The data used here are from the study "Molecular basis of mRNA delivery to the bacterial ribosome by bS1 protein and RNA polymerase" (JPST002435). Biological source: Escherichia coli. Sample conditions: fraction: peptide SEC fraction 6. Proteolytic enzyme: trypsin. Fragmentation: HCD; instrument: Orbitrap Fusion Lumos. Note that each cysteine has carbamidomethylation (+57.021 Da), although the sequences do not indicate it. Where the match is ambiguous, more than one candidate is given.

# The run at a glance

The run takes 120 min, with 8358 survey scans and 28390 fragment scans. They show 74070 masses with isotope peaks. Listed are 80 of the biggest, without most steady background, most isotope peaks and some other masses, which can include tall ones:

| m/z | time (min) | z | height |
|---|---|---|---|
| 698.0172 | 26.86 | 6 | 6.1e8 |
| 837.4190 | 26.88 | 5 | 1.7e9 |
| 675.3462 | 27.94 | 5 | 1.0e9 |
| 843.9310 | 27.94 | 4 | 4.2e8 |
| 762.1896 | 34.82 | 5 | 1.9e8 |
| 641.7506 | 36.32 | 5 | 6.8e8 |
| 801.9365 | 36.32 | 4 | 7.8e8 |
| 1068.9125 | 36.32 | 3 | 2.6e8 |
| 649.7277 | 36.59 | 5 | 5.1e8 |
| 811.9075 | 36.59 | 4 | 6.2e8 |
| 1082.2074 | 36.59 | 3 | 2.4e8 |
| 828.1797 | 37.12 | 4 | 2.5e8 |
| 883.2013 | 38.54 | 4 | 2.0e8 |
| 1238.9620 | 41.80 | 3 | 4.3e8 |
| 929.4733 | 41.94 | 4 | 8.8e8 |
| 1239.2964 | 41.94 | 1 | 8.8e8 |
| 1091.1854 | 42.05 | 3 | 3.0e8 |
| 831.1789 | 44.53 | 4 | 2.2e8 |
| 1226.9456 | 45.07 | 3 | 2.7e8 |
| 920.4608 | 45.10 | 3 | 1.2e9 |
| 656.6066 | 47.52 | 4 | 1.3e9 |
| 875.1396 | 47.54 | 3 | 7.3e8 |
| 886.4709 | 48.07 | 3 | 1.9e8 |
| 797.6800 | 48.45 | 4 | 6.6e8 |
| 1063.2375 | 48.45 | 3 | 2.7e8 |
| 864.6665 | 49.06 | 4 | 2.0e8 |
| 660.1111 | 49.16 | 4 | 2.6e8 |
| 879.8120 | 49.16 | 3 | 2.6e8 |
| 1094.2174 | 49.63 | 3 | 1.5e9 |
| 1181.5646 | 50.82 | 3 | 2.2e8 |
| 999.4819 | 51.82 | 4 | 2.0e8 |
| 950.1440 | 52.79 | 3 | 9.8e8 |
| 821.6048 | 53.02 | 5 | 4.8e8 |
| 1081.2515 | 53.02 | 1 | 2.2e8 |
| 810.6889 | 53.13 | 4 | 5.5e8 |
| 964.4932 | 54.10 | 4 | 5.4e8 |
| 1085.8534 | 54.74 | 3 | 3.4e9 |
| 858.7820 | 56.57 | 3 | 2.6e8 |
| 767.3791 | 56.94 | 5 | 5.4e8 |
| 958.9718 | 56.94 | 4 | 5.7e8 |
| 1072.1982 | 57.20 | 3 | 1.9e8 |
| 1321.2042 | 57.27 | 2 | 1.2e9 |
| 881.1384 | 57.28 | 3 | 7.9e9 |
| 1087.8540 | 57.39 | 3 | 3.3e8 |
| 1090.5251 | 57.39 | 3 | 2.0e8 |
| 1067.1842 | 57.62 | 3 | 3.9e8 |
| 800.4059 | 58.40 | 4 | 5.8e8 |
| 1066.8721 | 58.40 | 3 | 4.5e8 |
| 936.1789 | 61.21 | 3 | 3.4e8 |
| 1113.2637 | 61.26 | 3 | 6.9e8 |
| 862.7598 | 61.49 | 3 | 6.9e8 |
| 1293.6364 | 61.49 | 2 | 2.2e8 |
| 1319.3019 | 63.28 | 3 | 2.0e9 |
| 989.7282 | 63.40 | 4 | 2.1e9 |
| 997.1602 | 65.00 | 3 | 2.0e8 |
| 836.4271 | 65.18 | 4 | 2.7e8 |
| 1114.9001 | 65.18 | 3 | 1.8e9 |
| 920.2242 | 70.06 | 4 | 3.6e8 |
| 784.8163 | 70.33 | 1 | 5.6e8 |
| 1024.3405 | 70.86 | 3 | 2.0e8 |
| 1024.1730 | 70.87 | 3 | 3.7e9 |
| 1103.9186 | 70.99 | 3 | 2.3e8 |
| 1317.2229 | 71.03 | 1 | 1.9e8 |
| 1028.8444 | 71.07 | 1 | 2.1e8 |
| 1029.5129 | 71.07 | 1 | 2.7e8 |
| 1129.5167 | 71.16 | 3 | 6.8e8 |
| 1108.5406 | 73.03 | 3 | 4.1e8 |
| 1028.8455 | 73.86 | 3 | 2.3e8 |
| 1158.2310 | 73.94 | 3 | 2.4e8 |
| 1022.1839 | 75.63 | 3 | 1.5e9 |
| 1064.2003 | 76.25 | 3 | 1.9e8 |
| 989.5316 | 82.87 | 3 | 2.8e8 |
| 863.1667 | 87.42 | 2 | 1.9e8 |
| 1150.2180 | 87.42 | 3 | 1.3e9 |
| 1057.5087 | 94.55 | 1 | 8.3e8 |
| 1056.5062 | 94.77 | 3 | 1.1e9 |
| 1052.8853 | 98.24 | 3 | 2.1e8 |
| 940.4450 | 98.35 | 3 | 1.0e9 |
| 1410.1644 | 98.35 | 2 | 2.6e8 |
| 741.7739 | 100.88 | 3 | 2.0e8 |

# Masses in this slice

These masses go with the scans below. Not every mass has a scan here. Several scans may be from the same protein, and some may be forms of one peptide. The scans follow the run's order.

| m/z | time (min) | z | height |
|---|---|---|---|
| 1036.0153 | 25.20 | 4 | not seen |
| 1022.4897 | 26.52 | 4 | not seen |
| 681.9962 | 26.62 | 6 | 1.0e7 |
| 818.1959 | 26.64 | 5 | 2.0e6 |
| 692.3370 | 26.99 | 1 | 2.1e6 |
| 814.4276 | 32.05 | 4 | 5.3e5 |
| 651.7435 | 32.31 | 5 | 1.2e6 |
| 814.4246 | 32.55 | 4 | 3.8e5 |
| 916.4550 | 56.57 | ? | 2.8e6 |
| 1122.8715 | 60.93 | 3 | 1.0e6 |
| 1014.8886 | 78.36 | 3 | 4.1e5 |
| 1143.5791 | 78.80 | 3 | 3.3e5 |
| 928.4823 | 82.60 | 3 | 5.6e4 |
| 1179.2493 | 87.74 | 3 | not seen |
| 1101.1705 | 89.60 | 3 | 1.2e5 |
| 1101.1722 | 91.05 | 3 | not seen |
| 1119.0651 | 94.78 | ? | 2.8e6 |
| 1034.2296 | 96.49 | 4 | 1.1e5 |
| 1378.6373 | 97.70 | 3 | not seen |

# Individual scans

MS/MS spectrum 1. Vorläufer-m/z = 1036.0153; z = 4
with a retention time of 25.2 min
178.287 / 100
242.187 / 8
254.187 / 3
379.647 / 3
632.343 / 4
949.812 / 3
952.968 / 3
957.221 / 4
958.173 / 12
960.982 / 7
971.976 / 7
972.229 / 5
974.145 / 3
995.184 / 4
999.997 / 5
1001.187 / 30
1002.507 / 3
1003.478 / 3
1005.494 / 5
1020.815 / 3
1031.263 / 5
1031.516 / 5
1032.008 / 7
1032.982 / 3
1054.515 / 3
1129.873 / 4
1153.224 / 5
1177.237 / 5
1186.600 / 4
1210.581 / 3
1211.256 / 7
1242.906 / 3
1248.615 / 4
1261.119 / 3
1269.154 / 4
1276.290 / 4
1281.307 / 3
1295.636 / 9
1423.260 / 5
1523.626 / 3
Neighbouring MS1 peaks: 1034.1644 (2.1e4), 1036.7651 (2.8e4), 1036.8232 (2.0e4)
Candidate sequences: unknown

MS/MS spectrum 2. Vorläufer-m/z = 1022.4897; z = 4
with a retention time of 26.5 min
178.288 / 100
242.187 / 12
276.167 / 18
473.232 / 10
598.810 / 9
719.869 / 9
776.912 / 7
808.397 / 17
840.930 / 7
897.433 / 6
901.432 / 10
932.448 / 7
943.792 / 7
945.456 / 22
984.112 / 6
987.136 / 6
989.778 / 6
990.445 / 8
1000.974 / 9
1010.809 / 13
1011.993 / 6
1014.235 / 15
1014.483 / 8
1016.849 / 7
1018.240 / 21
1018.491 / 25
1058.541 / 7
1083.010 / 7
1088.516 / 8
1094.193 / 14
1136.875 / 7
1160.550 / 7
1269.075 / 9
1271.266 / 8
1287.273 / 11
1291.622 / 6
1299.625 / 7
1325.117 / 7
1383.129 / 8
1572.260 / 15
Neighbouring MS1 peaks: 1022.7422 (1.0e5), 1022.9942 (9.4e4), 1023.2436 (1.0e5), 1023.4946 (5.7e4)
Candidate sequences:
- ARPFVHIMQDKDIEENYHAQFMEQALHQAGFETR - 90%
Peak assignments: 276.17 = y2, 473.23 = y8++, 719.87 = b12++, 808.40 = y7, 840.93 = b14++, 932.45 = y16++, 945.46 = y8, 1000.97 = y17++, 1018.24 = precursor-NH3++++, 1018.49 = precursor-NH3++++ isotope, 1058.54 = y9, 1271.27 = b32+++, 1287.27 = y32+++, 1325.12 = y22++

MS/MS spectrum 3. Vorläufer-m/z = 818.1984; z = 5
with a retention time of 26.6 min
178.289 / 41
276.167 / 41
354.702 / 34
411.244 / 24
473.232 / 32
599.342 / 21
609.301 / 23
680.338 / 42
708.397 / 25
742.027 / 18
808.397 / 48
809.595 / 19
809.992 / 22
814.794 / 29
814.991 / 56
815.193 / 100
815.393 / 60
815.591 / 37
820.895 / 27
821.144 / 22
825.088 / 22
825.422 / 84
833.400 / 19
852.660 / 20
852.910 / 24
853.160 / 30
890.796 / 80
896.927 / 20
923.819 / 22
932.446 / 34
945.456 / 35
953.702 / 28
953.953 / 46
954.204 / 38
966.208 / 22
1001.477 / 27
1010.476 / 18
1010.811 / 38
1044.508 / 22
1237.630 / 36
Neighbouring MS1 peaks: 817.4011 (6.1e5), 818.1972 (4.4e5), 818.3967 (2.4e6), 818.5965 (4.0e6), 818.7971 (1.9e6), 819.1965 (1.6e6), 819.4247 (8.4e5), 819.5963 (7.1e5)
The same neutral mass as scan 2, in a different charge state and at about the same time. Shared peaks include that scan's y2, y7, y8, y8++ and y16++.
Candidate sequences:
- ARPFVHIMQDKDIEENYHAQFMEQALHQAGFETR - 90%
Peak assignments: 276.17 = y2, 354.70 = b6++, 411.24 = b7++, 473.23 = y8++, 609.30 = y5, 680.34 = y6, 708.40 = b6, 742.03 = b18+++, 808.40 = y7, 814.79 = precursor-NH3^5, 814.99 = precursor-NH3^5 isotope, 815.19 = precursor-NH3^5 2nd isotope, 815.39 = precursor-NH3^5 3rd isotope, 896.93 = y15++, 932.45 = y16++, 945.46 = y8, 1010.48 = b25+++, 1010.81 = b25+++ isotope

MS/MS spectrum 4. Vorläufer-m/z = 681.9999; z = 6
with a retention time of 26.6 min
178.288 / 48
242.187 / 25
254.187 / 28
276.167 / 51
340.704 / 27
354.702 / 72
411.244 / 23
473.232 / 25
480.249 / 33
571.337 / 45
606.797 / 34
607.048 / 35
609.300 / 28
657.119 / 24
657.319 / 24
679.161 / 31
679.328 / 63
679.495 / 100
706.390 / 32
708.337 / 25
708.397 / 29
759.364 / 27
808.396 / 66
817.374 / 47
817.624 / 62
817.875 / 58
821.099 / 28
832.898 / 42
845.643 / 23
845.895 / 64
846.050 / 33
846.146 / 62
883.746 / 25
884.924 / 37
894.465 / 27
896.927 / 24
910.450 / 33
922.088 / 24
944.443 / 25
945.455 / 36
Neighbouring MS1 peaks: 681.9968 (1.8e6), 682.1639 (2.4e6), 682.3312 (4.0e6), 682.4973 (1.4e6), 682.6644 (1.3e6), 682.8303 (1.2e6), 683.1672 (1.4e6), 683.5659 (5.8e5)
The same neutral mass as scan 3, in a different charge state and at about the same time. Shared peaks include scan 3's b6++, b7++, y2, y5, y7, y8, y8++ and y15++.
Candidate sequences:
- ARPFVHIMQDKDIEENYHAQFMEQALHQAGFETR - 90%
Peak assignments: 276.17 = y2, 354.70 = b6++, 411.24 = b7++, 473.23 = y8++, 480.25 = b12+++, 571.34 = b5, 609.30 = y5, 679.16 = precursor-NH3^6, 679.33 = precursor-NH3^6 isotope, 679.50 = precursor-NH3^6 2nd isotope, 708.40 = b6, 759.36 = y13++, 808.40 = y7, 832.90 = y14++, 846.05 = y21+++, 883.75 = y22+++, 896.93 = y15++, 922.09 = y23+++, 945.46 = y8

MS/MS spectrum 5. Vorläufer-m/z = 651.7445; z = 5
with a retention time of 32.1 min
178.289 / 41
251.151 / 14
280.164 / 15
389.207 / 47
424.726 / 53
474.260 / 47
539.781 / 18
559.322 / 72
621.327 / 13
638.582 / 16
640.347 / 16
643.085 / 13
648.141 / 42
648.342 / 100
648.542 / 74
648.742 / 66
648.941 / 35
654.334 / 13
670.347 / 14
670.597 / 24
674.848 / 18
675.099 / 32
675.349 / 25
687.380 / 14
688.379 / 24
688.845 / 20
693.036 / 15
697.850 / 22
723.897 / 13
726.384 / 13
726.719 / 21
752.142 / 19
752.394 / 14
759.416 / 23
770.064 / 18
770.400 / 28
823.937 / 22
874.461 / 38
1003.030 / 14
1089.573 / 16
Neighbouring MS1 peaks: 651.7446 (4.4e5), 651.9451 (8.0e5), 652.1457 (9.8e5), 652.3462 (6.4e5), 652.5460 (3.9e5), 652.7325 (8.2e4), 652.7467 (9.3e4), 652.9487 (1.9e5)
Candidate sequences:
- HIEIFHAVMTAGSLTEAAHLLHTSQPTVSR - 99%
Peak assignments: 251.15 = b2, 280.16 = y5++, 389.21 = b6++, 424.73 = b7++, 474.26 = b8++, 539.78 = b9++, 559.32 = y5, 640.35 = b5, 648.14 = precursor-H2O^5, 648.34 = precursor-NH3^5, 648.54 = precursor-NH3^5 isotope, 648.74 = precursor-NH3^5 2nd isotope, 648.94 = precursor-NH3^5 3rd isotope, 654.33 = b12++, 687.38 = y6, 688.38 = y12++, 688.85 = b13-H2O++, 697.85 = b13++, 723.90 = y13++, 726.38 = y21+++, 726.72 = y21+++ isotope, 759.42 = y14++, 770.06 = y22+++, 770.40 = y22+++ isotope, 823.94 = y15++, 874.46 = y16++, 1003.03 = y19++

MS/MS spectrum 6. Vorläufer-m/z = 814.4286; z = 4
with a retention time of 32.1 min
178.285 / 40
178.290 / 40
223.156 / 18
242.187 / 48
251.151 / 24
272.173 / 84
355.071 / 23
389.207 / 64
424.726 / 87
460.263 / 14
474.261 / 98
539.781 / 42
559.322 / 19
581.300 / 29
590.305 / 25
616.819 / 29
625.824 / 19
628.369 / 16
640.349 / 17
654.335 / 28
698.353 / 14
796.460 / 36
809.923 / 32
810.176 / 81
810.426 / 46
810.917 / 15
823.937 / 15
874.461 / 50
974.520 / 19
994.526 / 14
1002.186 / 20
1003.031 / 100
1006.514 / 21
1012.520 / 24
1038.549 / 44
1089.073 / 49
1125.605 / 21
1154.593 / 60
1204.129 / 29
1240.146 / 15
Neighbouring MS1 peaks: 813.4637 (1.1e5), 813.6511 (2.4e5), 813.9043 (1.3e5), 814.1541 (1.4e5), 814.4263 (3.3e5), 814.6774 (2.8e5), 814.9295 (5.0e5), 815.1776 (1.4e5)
The same neutral mass as scan 5, in a different charge state and at about the same time. Recurring here: that scan's b7++, b8++, b9++, b12++, y5, y15++, y16++ and y19++.
Candidate sequences:
- HIEIFHAVMTAGSLTEAAHLLHTSQPTVSR - 90%
Peak assignments: 223.16 = a2, 251.15 = b2, 389.21 = b6++, 424.73 = b7++, 474.26 = b8++, 539.78 = b9++, 559.32 = y5, 581.30 = b10-H2O++, 590.31 = b10++, 616.82 = b11-H2O++, 625.82 = b11++, 640.35 = b5, 654.34 = b12++, 809.92 = precursor-H2O++++, 810.18 = precursor-NH3++++, 810.43 = precursor-NH3++++ isotope, 823.94 = y15++, 874.46 = y16++, 974.52 = y18++, 1002.19 = y28+++, 1003.03 = y19++, 1012.52 = y9, 1038.55 = y20++, 1089.07 = y21++, 1125.61 = y10, 1154.59 = y22++, 1204.13 = y23++

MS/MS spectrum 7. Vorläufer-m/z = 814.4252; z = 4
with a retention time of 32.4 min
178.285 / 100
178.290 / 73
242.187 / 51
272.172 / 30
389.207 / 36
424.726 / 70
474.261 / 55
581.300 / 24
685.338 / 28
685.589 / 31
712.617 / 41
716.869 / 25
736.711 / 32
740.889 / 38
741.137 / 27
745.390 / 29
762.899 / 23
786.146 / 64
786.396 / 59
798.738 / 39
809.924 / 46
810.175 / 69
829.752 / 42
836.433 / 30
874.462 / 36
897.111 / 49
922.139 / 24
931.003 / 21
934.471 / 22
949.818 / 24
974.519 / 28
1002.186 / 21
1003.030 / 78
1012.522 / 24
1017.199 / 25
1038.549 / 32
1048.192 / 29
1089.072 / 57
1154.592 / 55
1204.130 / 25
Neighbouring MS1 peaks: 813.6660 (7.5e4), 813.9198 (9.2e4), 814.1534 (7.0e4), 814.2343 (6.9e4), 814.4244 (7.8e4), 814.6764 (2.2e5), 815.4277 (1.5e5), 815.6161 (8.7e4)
Same precursor as scan 6 and at about the same time. The peaks in common include that scan's y16++, y18++, y19++, y20++, y21++, y22++, y23++ and y28+++.
Candidate sequences:
- HIEIFHAVMTAGSLTEAAHLLHTSQPTVSR - 90%
Peak assignments: 389.21 = b6++, 424.73 = b7++, 474.26 = b8++, 581.30 = b10-H2O++, 745.39 = b14-H2O++, 809.92 = precursor-H2O++++, 810.18 = precursor-NH3++++, 874.46 = y16++, 931.00 = y17++, 974.52 = y18++, 1002.19 = y28+++, 1003.03 = y19++, 1012.52 = y9, 1038.55 = y20++, 1089.07 = y21++, 1154.59 = y22++, 1204.13 = y23++

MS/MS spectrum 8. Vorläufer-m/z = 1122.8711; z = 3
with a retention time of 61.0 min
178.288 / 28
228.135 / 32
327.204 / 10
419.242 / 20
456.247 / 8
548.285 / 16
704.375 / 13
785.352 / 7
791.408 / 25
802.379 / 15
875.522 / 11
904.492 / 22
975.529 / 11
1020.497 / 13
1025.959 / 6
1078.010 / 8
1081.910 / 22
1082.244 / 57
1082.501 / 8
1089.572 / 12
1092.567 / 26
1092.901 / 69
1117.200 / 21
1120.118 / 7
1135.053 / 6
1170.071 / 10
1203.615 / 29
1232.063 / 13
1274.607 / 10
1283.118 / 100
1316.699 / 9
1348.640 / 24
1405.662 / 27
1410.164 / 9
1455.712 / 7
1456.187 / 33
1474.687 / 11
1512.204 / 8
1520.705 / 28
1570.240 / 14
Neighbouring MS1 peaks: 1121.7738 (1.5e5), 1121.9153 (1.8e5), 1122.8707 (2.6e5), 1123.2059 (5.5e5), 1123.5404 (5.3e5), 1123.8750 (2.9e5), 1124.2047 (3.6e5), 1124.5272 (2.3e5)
Candidate sequences:
- LNVETNMPEALDRCEFMINNALSGVEPFR - 99%
Peak assignments: 228.14 = b2, 327.20 = b3, 419.24 = y3, 456.25 = b4, 548.29 = y4, 704.38 = y6, 785.35 = b7-NH3, 791.41 = y7, 802.38 = b7, 904.49 = y8, 975.53 = y9, 1020.50 = y17++, 1025.96 = b17++, 1078.01 = y18++, 1082.50 = b18++, 1089.57 = y10, 1117.20 = precursor-NH3+++, 1170.07 = y20++, 1203.62 = y11, 1232.06 = b21++, 1274.61 = y22-NH3++, 1283.12 = y22++, 1316.70 = y12, 1348.64 = y23++, 1405.66 = y24++, 1410.16 = b25++, 1456.19 = y25++, 1474.69 = b26++, 1512.20 = y26-NH3++, 1520.71 = y26++, 1570.24 = y27++

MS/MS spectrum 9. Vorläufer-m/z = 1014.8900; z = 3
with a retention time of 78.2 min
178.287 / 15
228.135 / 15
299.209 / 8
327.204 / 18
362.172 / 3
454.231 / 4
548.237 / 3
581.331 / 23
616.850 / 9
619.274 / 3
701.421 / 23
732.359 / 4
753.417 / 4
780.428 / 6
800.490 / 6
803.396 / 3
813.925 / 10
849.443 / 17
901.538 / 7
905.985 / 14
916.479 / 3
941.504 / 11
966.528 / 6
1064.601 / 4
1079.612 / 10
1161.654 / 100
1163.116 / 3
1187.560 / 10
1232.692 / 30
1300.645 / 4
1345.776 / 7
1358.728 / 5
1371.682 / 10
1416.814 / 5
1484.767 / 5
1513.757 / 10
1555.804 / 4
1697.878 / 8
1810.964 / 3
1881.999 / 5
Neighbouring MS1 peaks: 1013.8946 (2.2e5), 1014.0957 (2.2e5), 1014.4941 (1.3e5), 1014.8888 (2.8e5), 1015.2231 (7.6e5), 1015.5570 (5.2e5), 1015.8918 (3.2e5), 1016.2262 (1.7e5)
Candidate sequences:
- GVAVPEQVSVIGFDDIAIAPYTVPALSSVK - 90%
Peak assignments: 228.14 = b3, 299.21 = a4, 327.20 = b4, 362.17 = PYT internal, 454.23 = VPEQ internal, 581.33 = y11++, 616.85 = y12++, 701.42 = y7, 780.43 = b8, 800.49 = y8, 849.44 = b9-H2O, 901.54 = y9, 966.53 = b10, 1064.60 = y10, 1079.61 = b11, 1161.65 = y11, 1232.69 = y12, 1345.78 = y13, 1358.73 = y26++, 1416.81 = y14, 1513.76 = b15, 1697.88 = b17, 1810.96 = b18, 1882.00 = b19

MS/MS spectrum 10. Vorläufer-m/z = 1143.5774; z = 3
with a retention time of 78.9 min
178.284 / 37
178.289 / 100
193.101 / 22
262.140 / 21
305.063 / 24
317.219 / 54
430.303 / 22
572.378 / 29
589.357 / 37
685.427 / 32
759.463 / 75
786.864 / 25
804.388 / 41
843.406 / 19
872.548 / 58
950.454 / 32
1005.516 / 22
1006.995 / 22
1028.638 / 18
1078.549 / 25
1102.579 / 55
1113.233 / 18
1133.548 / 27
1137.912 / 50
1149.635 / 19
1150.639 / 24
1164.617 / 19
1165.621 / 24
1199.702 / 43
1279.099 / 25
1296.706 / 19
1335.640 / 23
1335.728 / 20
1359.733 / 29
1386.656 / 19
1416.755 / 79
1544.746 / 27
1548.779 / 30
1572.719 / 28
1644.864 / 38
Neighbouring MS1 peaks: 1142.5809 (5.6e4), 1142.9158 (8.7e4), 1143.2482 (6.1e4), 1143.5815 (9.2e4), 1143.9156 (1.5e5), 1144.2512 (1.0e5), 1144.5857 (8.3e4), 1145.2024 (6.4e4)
Candidate sequences:
- FFMQHLPENLEGEIVDLGCGNGVIGLTLLDK - 90%
Peak assignments: 262.14 = y2, 589.36 = y5, 759.46 = y7, 786.86 = b13++, 804.39 = b6, 843.41 = b14++, 872.55 = y8, 950.45 = b16++, 1007.00 = b17++, 1028.64 = y10, 1137.91 = precursor-NH3+++, 1199.70 = y12, 1279.10 = b23++, 1335.64 = b24++, 1359.73 = y13, 1386.66 = b11, 1416.76 = y14, 1572.72 = b13, 1644.86 = y16

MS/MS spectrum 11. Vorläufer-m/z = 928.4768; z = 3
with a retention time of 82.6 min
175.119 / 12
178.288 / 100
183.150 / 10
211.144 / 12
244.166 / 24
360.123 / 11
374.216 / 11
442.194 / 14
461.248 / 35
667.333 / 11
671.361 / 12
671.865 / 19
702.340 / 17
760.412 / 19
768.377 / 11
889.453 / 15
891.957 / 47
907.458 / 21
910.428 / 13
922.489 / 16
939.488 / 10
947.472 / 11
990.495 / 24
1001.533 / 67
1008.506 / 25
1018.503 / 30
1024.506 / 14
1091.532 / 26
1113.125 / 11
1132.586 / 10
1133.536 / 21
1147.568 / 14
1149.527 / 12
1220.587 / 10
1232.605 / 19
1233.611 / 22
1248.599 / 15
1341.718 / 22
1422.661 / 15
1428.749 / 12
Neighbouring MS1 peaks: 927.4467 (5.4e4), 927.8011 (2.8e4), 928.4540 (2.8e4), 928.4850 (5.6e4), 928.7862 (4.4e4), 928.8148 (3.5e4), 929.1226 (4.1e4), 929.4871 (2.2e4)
Candidate sequences:
- YPDVSLNIVPQESPLLEEWLSAQR - 90%
Peak assignments: 175.12 = y1, 374.22 = y3, 442.19 = PQES internal, 461.25 = y4, 671.36 = y11++, 671.87 = y11++ isotope, 760.41 = y6, 889.45 = y7, 891.96 = y15++, 1001.53 = b9, 1018.50 = y8, 1341.72 = y11, 1428.75 = y12
Probably co-isolated: YPLADYALTPDM[Oxidation]AIVDANLVMDMPK, 3+, precursor 928.45. Ions: 244.17 = y2, 907.46 = b8, 947.47 = y8, 1008.51 = b9, 1133.54 = y10, 1220.59 = b11, 1232.61 = y11

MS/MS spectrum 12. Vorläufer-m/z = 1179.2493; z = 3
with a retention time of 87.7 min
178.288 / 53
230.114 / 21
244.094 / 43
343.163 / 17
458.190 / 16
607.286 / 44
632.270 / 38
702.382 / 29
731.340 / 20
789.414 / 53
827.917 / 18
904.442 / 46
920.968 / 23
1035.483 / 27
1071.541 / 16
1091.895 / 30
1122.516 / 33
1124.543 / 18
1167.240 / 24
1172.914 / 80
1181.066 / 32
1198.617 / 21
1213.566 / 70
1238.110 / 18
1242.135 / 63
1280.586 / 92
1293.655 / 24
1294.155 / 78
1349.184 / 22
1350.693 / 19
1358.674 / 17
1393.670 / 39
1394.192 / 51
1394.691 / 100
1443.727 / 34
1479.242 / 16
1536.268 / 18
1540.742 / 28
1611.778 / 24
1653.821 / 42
Candidate sequences:
- QTSFNAVAELINAGHQEIAFLTGSMDSPTSIER picked at isotope +1 - 99%
Peak assignments: 230.11 = b2, 632.27 = b6-NH3, 702.38 = y6, 731.34 = b7-NH3, 789.41 = y7, 904.44 = y8, 1035.48 = y9, 1071.54 = b20++, 1122.52 = y10, 1172.91 = precursor-H2O+++, 1181.07 = y22++, 1280.59 = y12, 1294.16 = y24++, 1358.67 = y25++, 1393.67 = y13, 1394.19 = y26++, 1394.69 = y26++ isotope, 1443.73 = y27++, 1479.24 = y28++, 1536.27 = y29++, 1540.74 = y14, 1611.78 = y15

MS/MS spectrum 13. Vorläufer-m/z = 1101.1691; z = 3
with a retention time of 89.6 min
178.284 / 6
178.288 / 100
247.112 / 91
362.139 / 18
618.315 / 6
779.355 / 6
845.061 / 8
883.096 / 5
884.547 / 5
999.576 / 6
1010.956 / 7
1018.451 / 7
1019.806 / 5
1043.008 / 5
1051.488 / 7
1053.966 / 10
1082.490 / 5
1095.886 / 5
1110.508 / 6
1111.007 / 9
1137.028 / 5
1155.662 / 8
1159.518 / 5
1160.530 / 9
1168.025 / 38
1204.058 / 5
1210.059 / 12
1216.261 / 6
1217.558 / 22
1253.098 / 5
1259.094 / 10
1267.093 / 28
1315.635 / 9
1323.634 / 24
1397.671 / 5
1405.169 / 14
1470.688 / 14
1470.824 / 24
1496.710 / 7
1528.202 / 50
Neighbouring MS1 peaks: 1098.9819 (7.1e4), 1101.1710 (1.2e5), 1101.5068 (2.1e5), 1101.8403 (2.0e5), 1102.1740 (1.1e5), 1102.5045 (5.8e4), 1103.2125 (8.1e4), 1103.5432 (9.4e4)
Candidate sequences:
- TYLNGDHVTHPDFM[Oxidation]LYDALDVVLYMDPM - 85%
Peak assignments: 247.11 = y2, 362.14 = y3, 1018.45 = b17++, 1053.97 = b18++, 1082.49 = y9, 1110.51 = b19++, 1111.01 = b19++ isotope, 1159.52 = b20-NH3++, 1168.03 = b20++, 1217.56 = b21++, 1267.09 = b22++, 1323.63 = b23++, 1405.17 = b24++, 1470.69 = b25++, 1528.20 = b26++

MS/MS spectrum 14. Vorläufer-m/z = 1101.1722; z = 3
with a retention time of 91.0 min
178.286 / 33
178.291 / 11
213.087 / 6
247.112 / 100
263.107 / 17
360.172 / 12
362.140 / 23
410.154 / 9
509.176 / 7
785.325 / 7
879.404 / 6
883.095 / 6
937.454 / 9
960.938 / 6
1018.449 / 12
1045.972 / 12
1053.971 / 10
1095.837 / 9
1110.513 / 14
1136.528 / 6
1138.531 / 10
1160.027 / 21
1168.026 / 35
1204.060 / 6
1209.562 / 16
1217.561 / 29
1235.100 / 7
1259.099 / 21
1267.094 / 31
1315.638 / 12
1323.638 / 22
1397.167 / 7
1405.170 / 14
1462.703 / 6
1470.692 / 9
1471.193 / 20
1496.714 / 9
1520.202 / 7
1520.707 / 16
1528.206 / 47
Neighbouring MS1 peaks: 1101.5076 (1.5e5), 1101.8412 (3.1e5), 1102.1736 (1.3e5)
The same precursor as scan 13. Shared peaks include that scan's b21++, b22++, b23++, b24++, b25++, b26++, y2 and y3.
Candidate sequences:
- TYLNGDHVTHPDFM[Oxidation]LYDALDVVLYMDPM - 85%
Peak assignments: 213.09 = PD internal, 247.11 = y2, 362.14 = y3, 879.40 = b15++, 960.94 = b16++, 1018.45 = b17++, 1053.97 = b18++, 1110.51 = b19++, 1138.53 = b10, 1168.03 = b20++, 1217.56 = b21++, 1267.09 = b22++, 1323.64 = b23++, 1405.17 = b24++, 1470.69 = b25++, 1471.19 = b25++ isotope, 1528.21 = b26++

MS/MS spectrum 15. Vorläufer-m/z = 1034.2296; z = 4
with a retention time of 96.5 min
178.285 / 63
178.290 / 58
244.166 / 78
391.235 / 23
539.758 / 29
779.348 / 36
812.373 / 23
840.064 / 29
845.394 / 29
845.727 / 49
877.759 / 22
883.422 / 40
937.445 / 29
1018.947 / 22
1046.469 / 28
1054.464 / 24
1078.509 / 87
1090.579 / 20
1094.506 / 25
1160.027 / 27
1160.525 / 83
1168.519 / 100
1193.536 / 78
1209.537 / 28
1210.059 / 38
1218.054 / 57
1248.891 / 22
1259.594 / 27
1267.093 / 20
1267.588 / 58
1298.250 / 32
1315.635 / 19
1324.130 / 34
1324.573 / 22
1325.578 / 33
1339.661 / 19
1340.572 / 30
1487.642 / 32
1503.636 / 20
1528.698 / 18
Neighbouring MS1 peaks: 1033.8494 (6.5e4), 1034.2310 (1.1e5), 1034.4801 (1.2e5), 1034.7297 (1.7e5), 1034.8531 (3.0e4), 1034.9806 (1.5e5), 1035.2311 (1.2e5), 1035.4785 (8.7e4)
Candidate sequences:
- TYLN[Deamidated]GDHVTHPDFM[Oxidation]LYDALDVVLYMDPMCLDAFPK - 65%
Peak assignments: 244.17 = y2, 391.24 = y3, 539.76 = y9++, 779.35 = b20+++, 812.37 = b21+++, 845.39 = b22+++, 845.73 = b22+++ isotope, 937.45 = b24+++, 1018.95 = b17++, 1054.46 = b18++, 1078.51 = y9, 1168.52 = b20++, 1193.54 = y10, 1209.54 = b21-NH3++, 1218.05 = b21++, 1267.59 = b22++, 1324.13 = b23++, 1324.57 = y11, 1325.58 = y11 isotope, 1487.64 = y12, 1528.70 = b26++

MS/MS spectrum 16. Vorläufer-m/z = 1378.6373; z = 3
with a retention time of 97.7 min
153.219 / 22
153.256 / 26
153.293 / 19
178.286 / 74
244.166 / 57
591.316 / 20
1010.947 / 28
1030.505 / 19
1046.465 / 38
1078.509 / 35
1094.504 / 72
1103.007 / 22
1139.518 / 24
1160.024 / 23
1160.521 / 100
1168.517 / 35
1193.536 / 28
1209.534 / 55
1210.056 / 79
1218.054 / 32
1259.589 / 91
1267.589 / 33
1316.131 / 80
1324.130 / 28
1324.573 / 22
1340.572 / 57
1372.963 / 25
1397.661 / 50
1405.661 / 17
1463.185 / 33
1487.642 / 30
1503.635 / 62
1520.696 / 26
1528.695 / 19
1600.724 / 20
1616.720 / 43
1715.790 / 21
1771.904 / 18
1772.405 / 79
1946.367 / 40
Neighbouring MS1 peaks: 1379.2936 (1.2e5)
Candidate sequences:
- TYLN[Deamidated]GDHVTHPDFMLYDALDVVLYMDPM[Oxidation]CLDAFPK - 70%
Peak assignments: 244.17 = y2, 1010.95 = b17++, 1030.51 = y9-CH4SO, 1046.47 = b18++, 1094.50 = y9, 1103.01 = b19++, 1139.52 = b10, 1160.52 = b20++, 1209.53 = y10, 1210.06 = b21++, 1259.59 = b22++, 1316.13 = b23++, 1340.57 = y11, 1372.96 = precursor-NH3+++, 1397.66 = b24++, 1463.19 = b25++, 1503.64 = y12, 1520.70 = b26++, 1616.72 = y13, 1715.79 = y14

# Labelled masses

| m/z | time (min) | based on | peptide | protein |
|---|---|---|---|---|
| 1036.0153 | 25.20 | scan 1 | unassigned | - |
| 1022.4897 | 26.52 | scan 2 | ARPFVHIMQDKDIEENYHAQFMEQALHQAGFETR | gss |
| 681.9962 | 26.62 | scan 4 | ARPFVHIMQDKDIEENYHAQFMEQALHQAGFETR | gss |
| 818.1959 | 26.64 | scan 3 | ARPFVHIMQDKDIEENYHAQFMEQALHQAGFETR | gss |
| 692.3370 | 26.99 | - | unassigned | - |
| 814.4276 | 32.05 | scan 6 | HIEIFHAVMTAGSLTEAAHLLHTSQPTVSR | lysR |
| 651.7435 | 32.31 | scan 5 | HIEIFHAVMTAGSLTEAAHLLHTSQPTVSR | lysR |
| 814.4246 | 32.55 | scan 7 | HIEIFHAVMTAGSLTEAAHLLHTSQPTVSR | lysR |
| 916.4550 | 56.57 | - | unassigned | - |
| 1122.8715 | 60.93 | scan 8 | LNVETNMPEALDRCEFMINNALSGVEPFR | rlmG |
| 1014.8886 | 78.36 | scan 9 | GVAVPEQVSVIGFDDIAIAPYTVPALSSVK | ascG |
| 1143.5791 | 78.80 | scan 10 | FFMQHLPENLEGEIVDLGCGNGVIGLTLLDK | rlmG |
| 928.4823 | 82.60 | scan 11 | YPDVSLNIVPQESPLLEEWLSAQR | lysR |
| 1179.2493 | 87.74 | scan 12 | QTSFNAVAELINAGHQEIAFLTGSMDSPTSIER picked at isotope +1 | ascG |
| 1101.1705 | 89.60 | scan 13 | TYLNGDHVTHPDFM[Oxidation]LYDALDVVLYMDPM | Glutathione S-transferase class-mu 26 kDa isozyme (P08515) |
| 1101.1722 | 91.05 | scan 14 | TYLNGDHVTHPDFM[Oxidation]LYDALDVVLYMDPM | Glutathione S-transferase class-mu 26 kDa isozyme (P08515) |
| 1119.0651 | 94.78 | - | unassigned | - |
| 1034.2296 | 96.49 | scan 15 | TYLN[Deamidated]GDHVTHPDFM[Oxidation]LYDALDVVLYMDPMCLDAFPK (uncertain) | Glutathione S-transferase class-mu 26 kDa isozyme (P08515), if the peptide is right |
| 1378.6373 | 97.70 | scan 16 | TYLN[Deamidated]GDHVTHPDFMLYDALDVVLYMDPM[Oxidation]CLDAFPK (uncertain) | Glutathione S-transferase class-mu 26 kDa isozyme (P08515), if the peptide is right |

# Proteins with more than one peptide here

- Scans 5, 6, 7 and 11: 2 peptides of Transcriptional activator protein LysR (lysR, P03030). These scans cover residues 8-37 and 120-143 of its 311 residues.
- Scans 8 and 10: 2 peptides of Ribosomal RNA large subunit methyltransferase G (rlmG, P42596). These scans cover residues 219-249 and 270-298 of its 378 residues.
- Scans 9 and 12: 2 peptides of HTH-type transcriptional regulator AscG (ascG, P24242). These scans cover residues 165-197 and 263-292 of its 336 residues.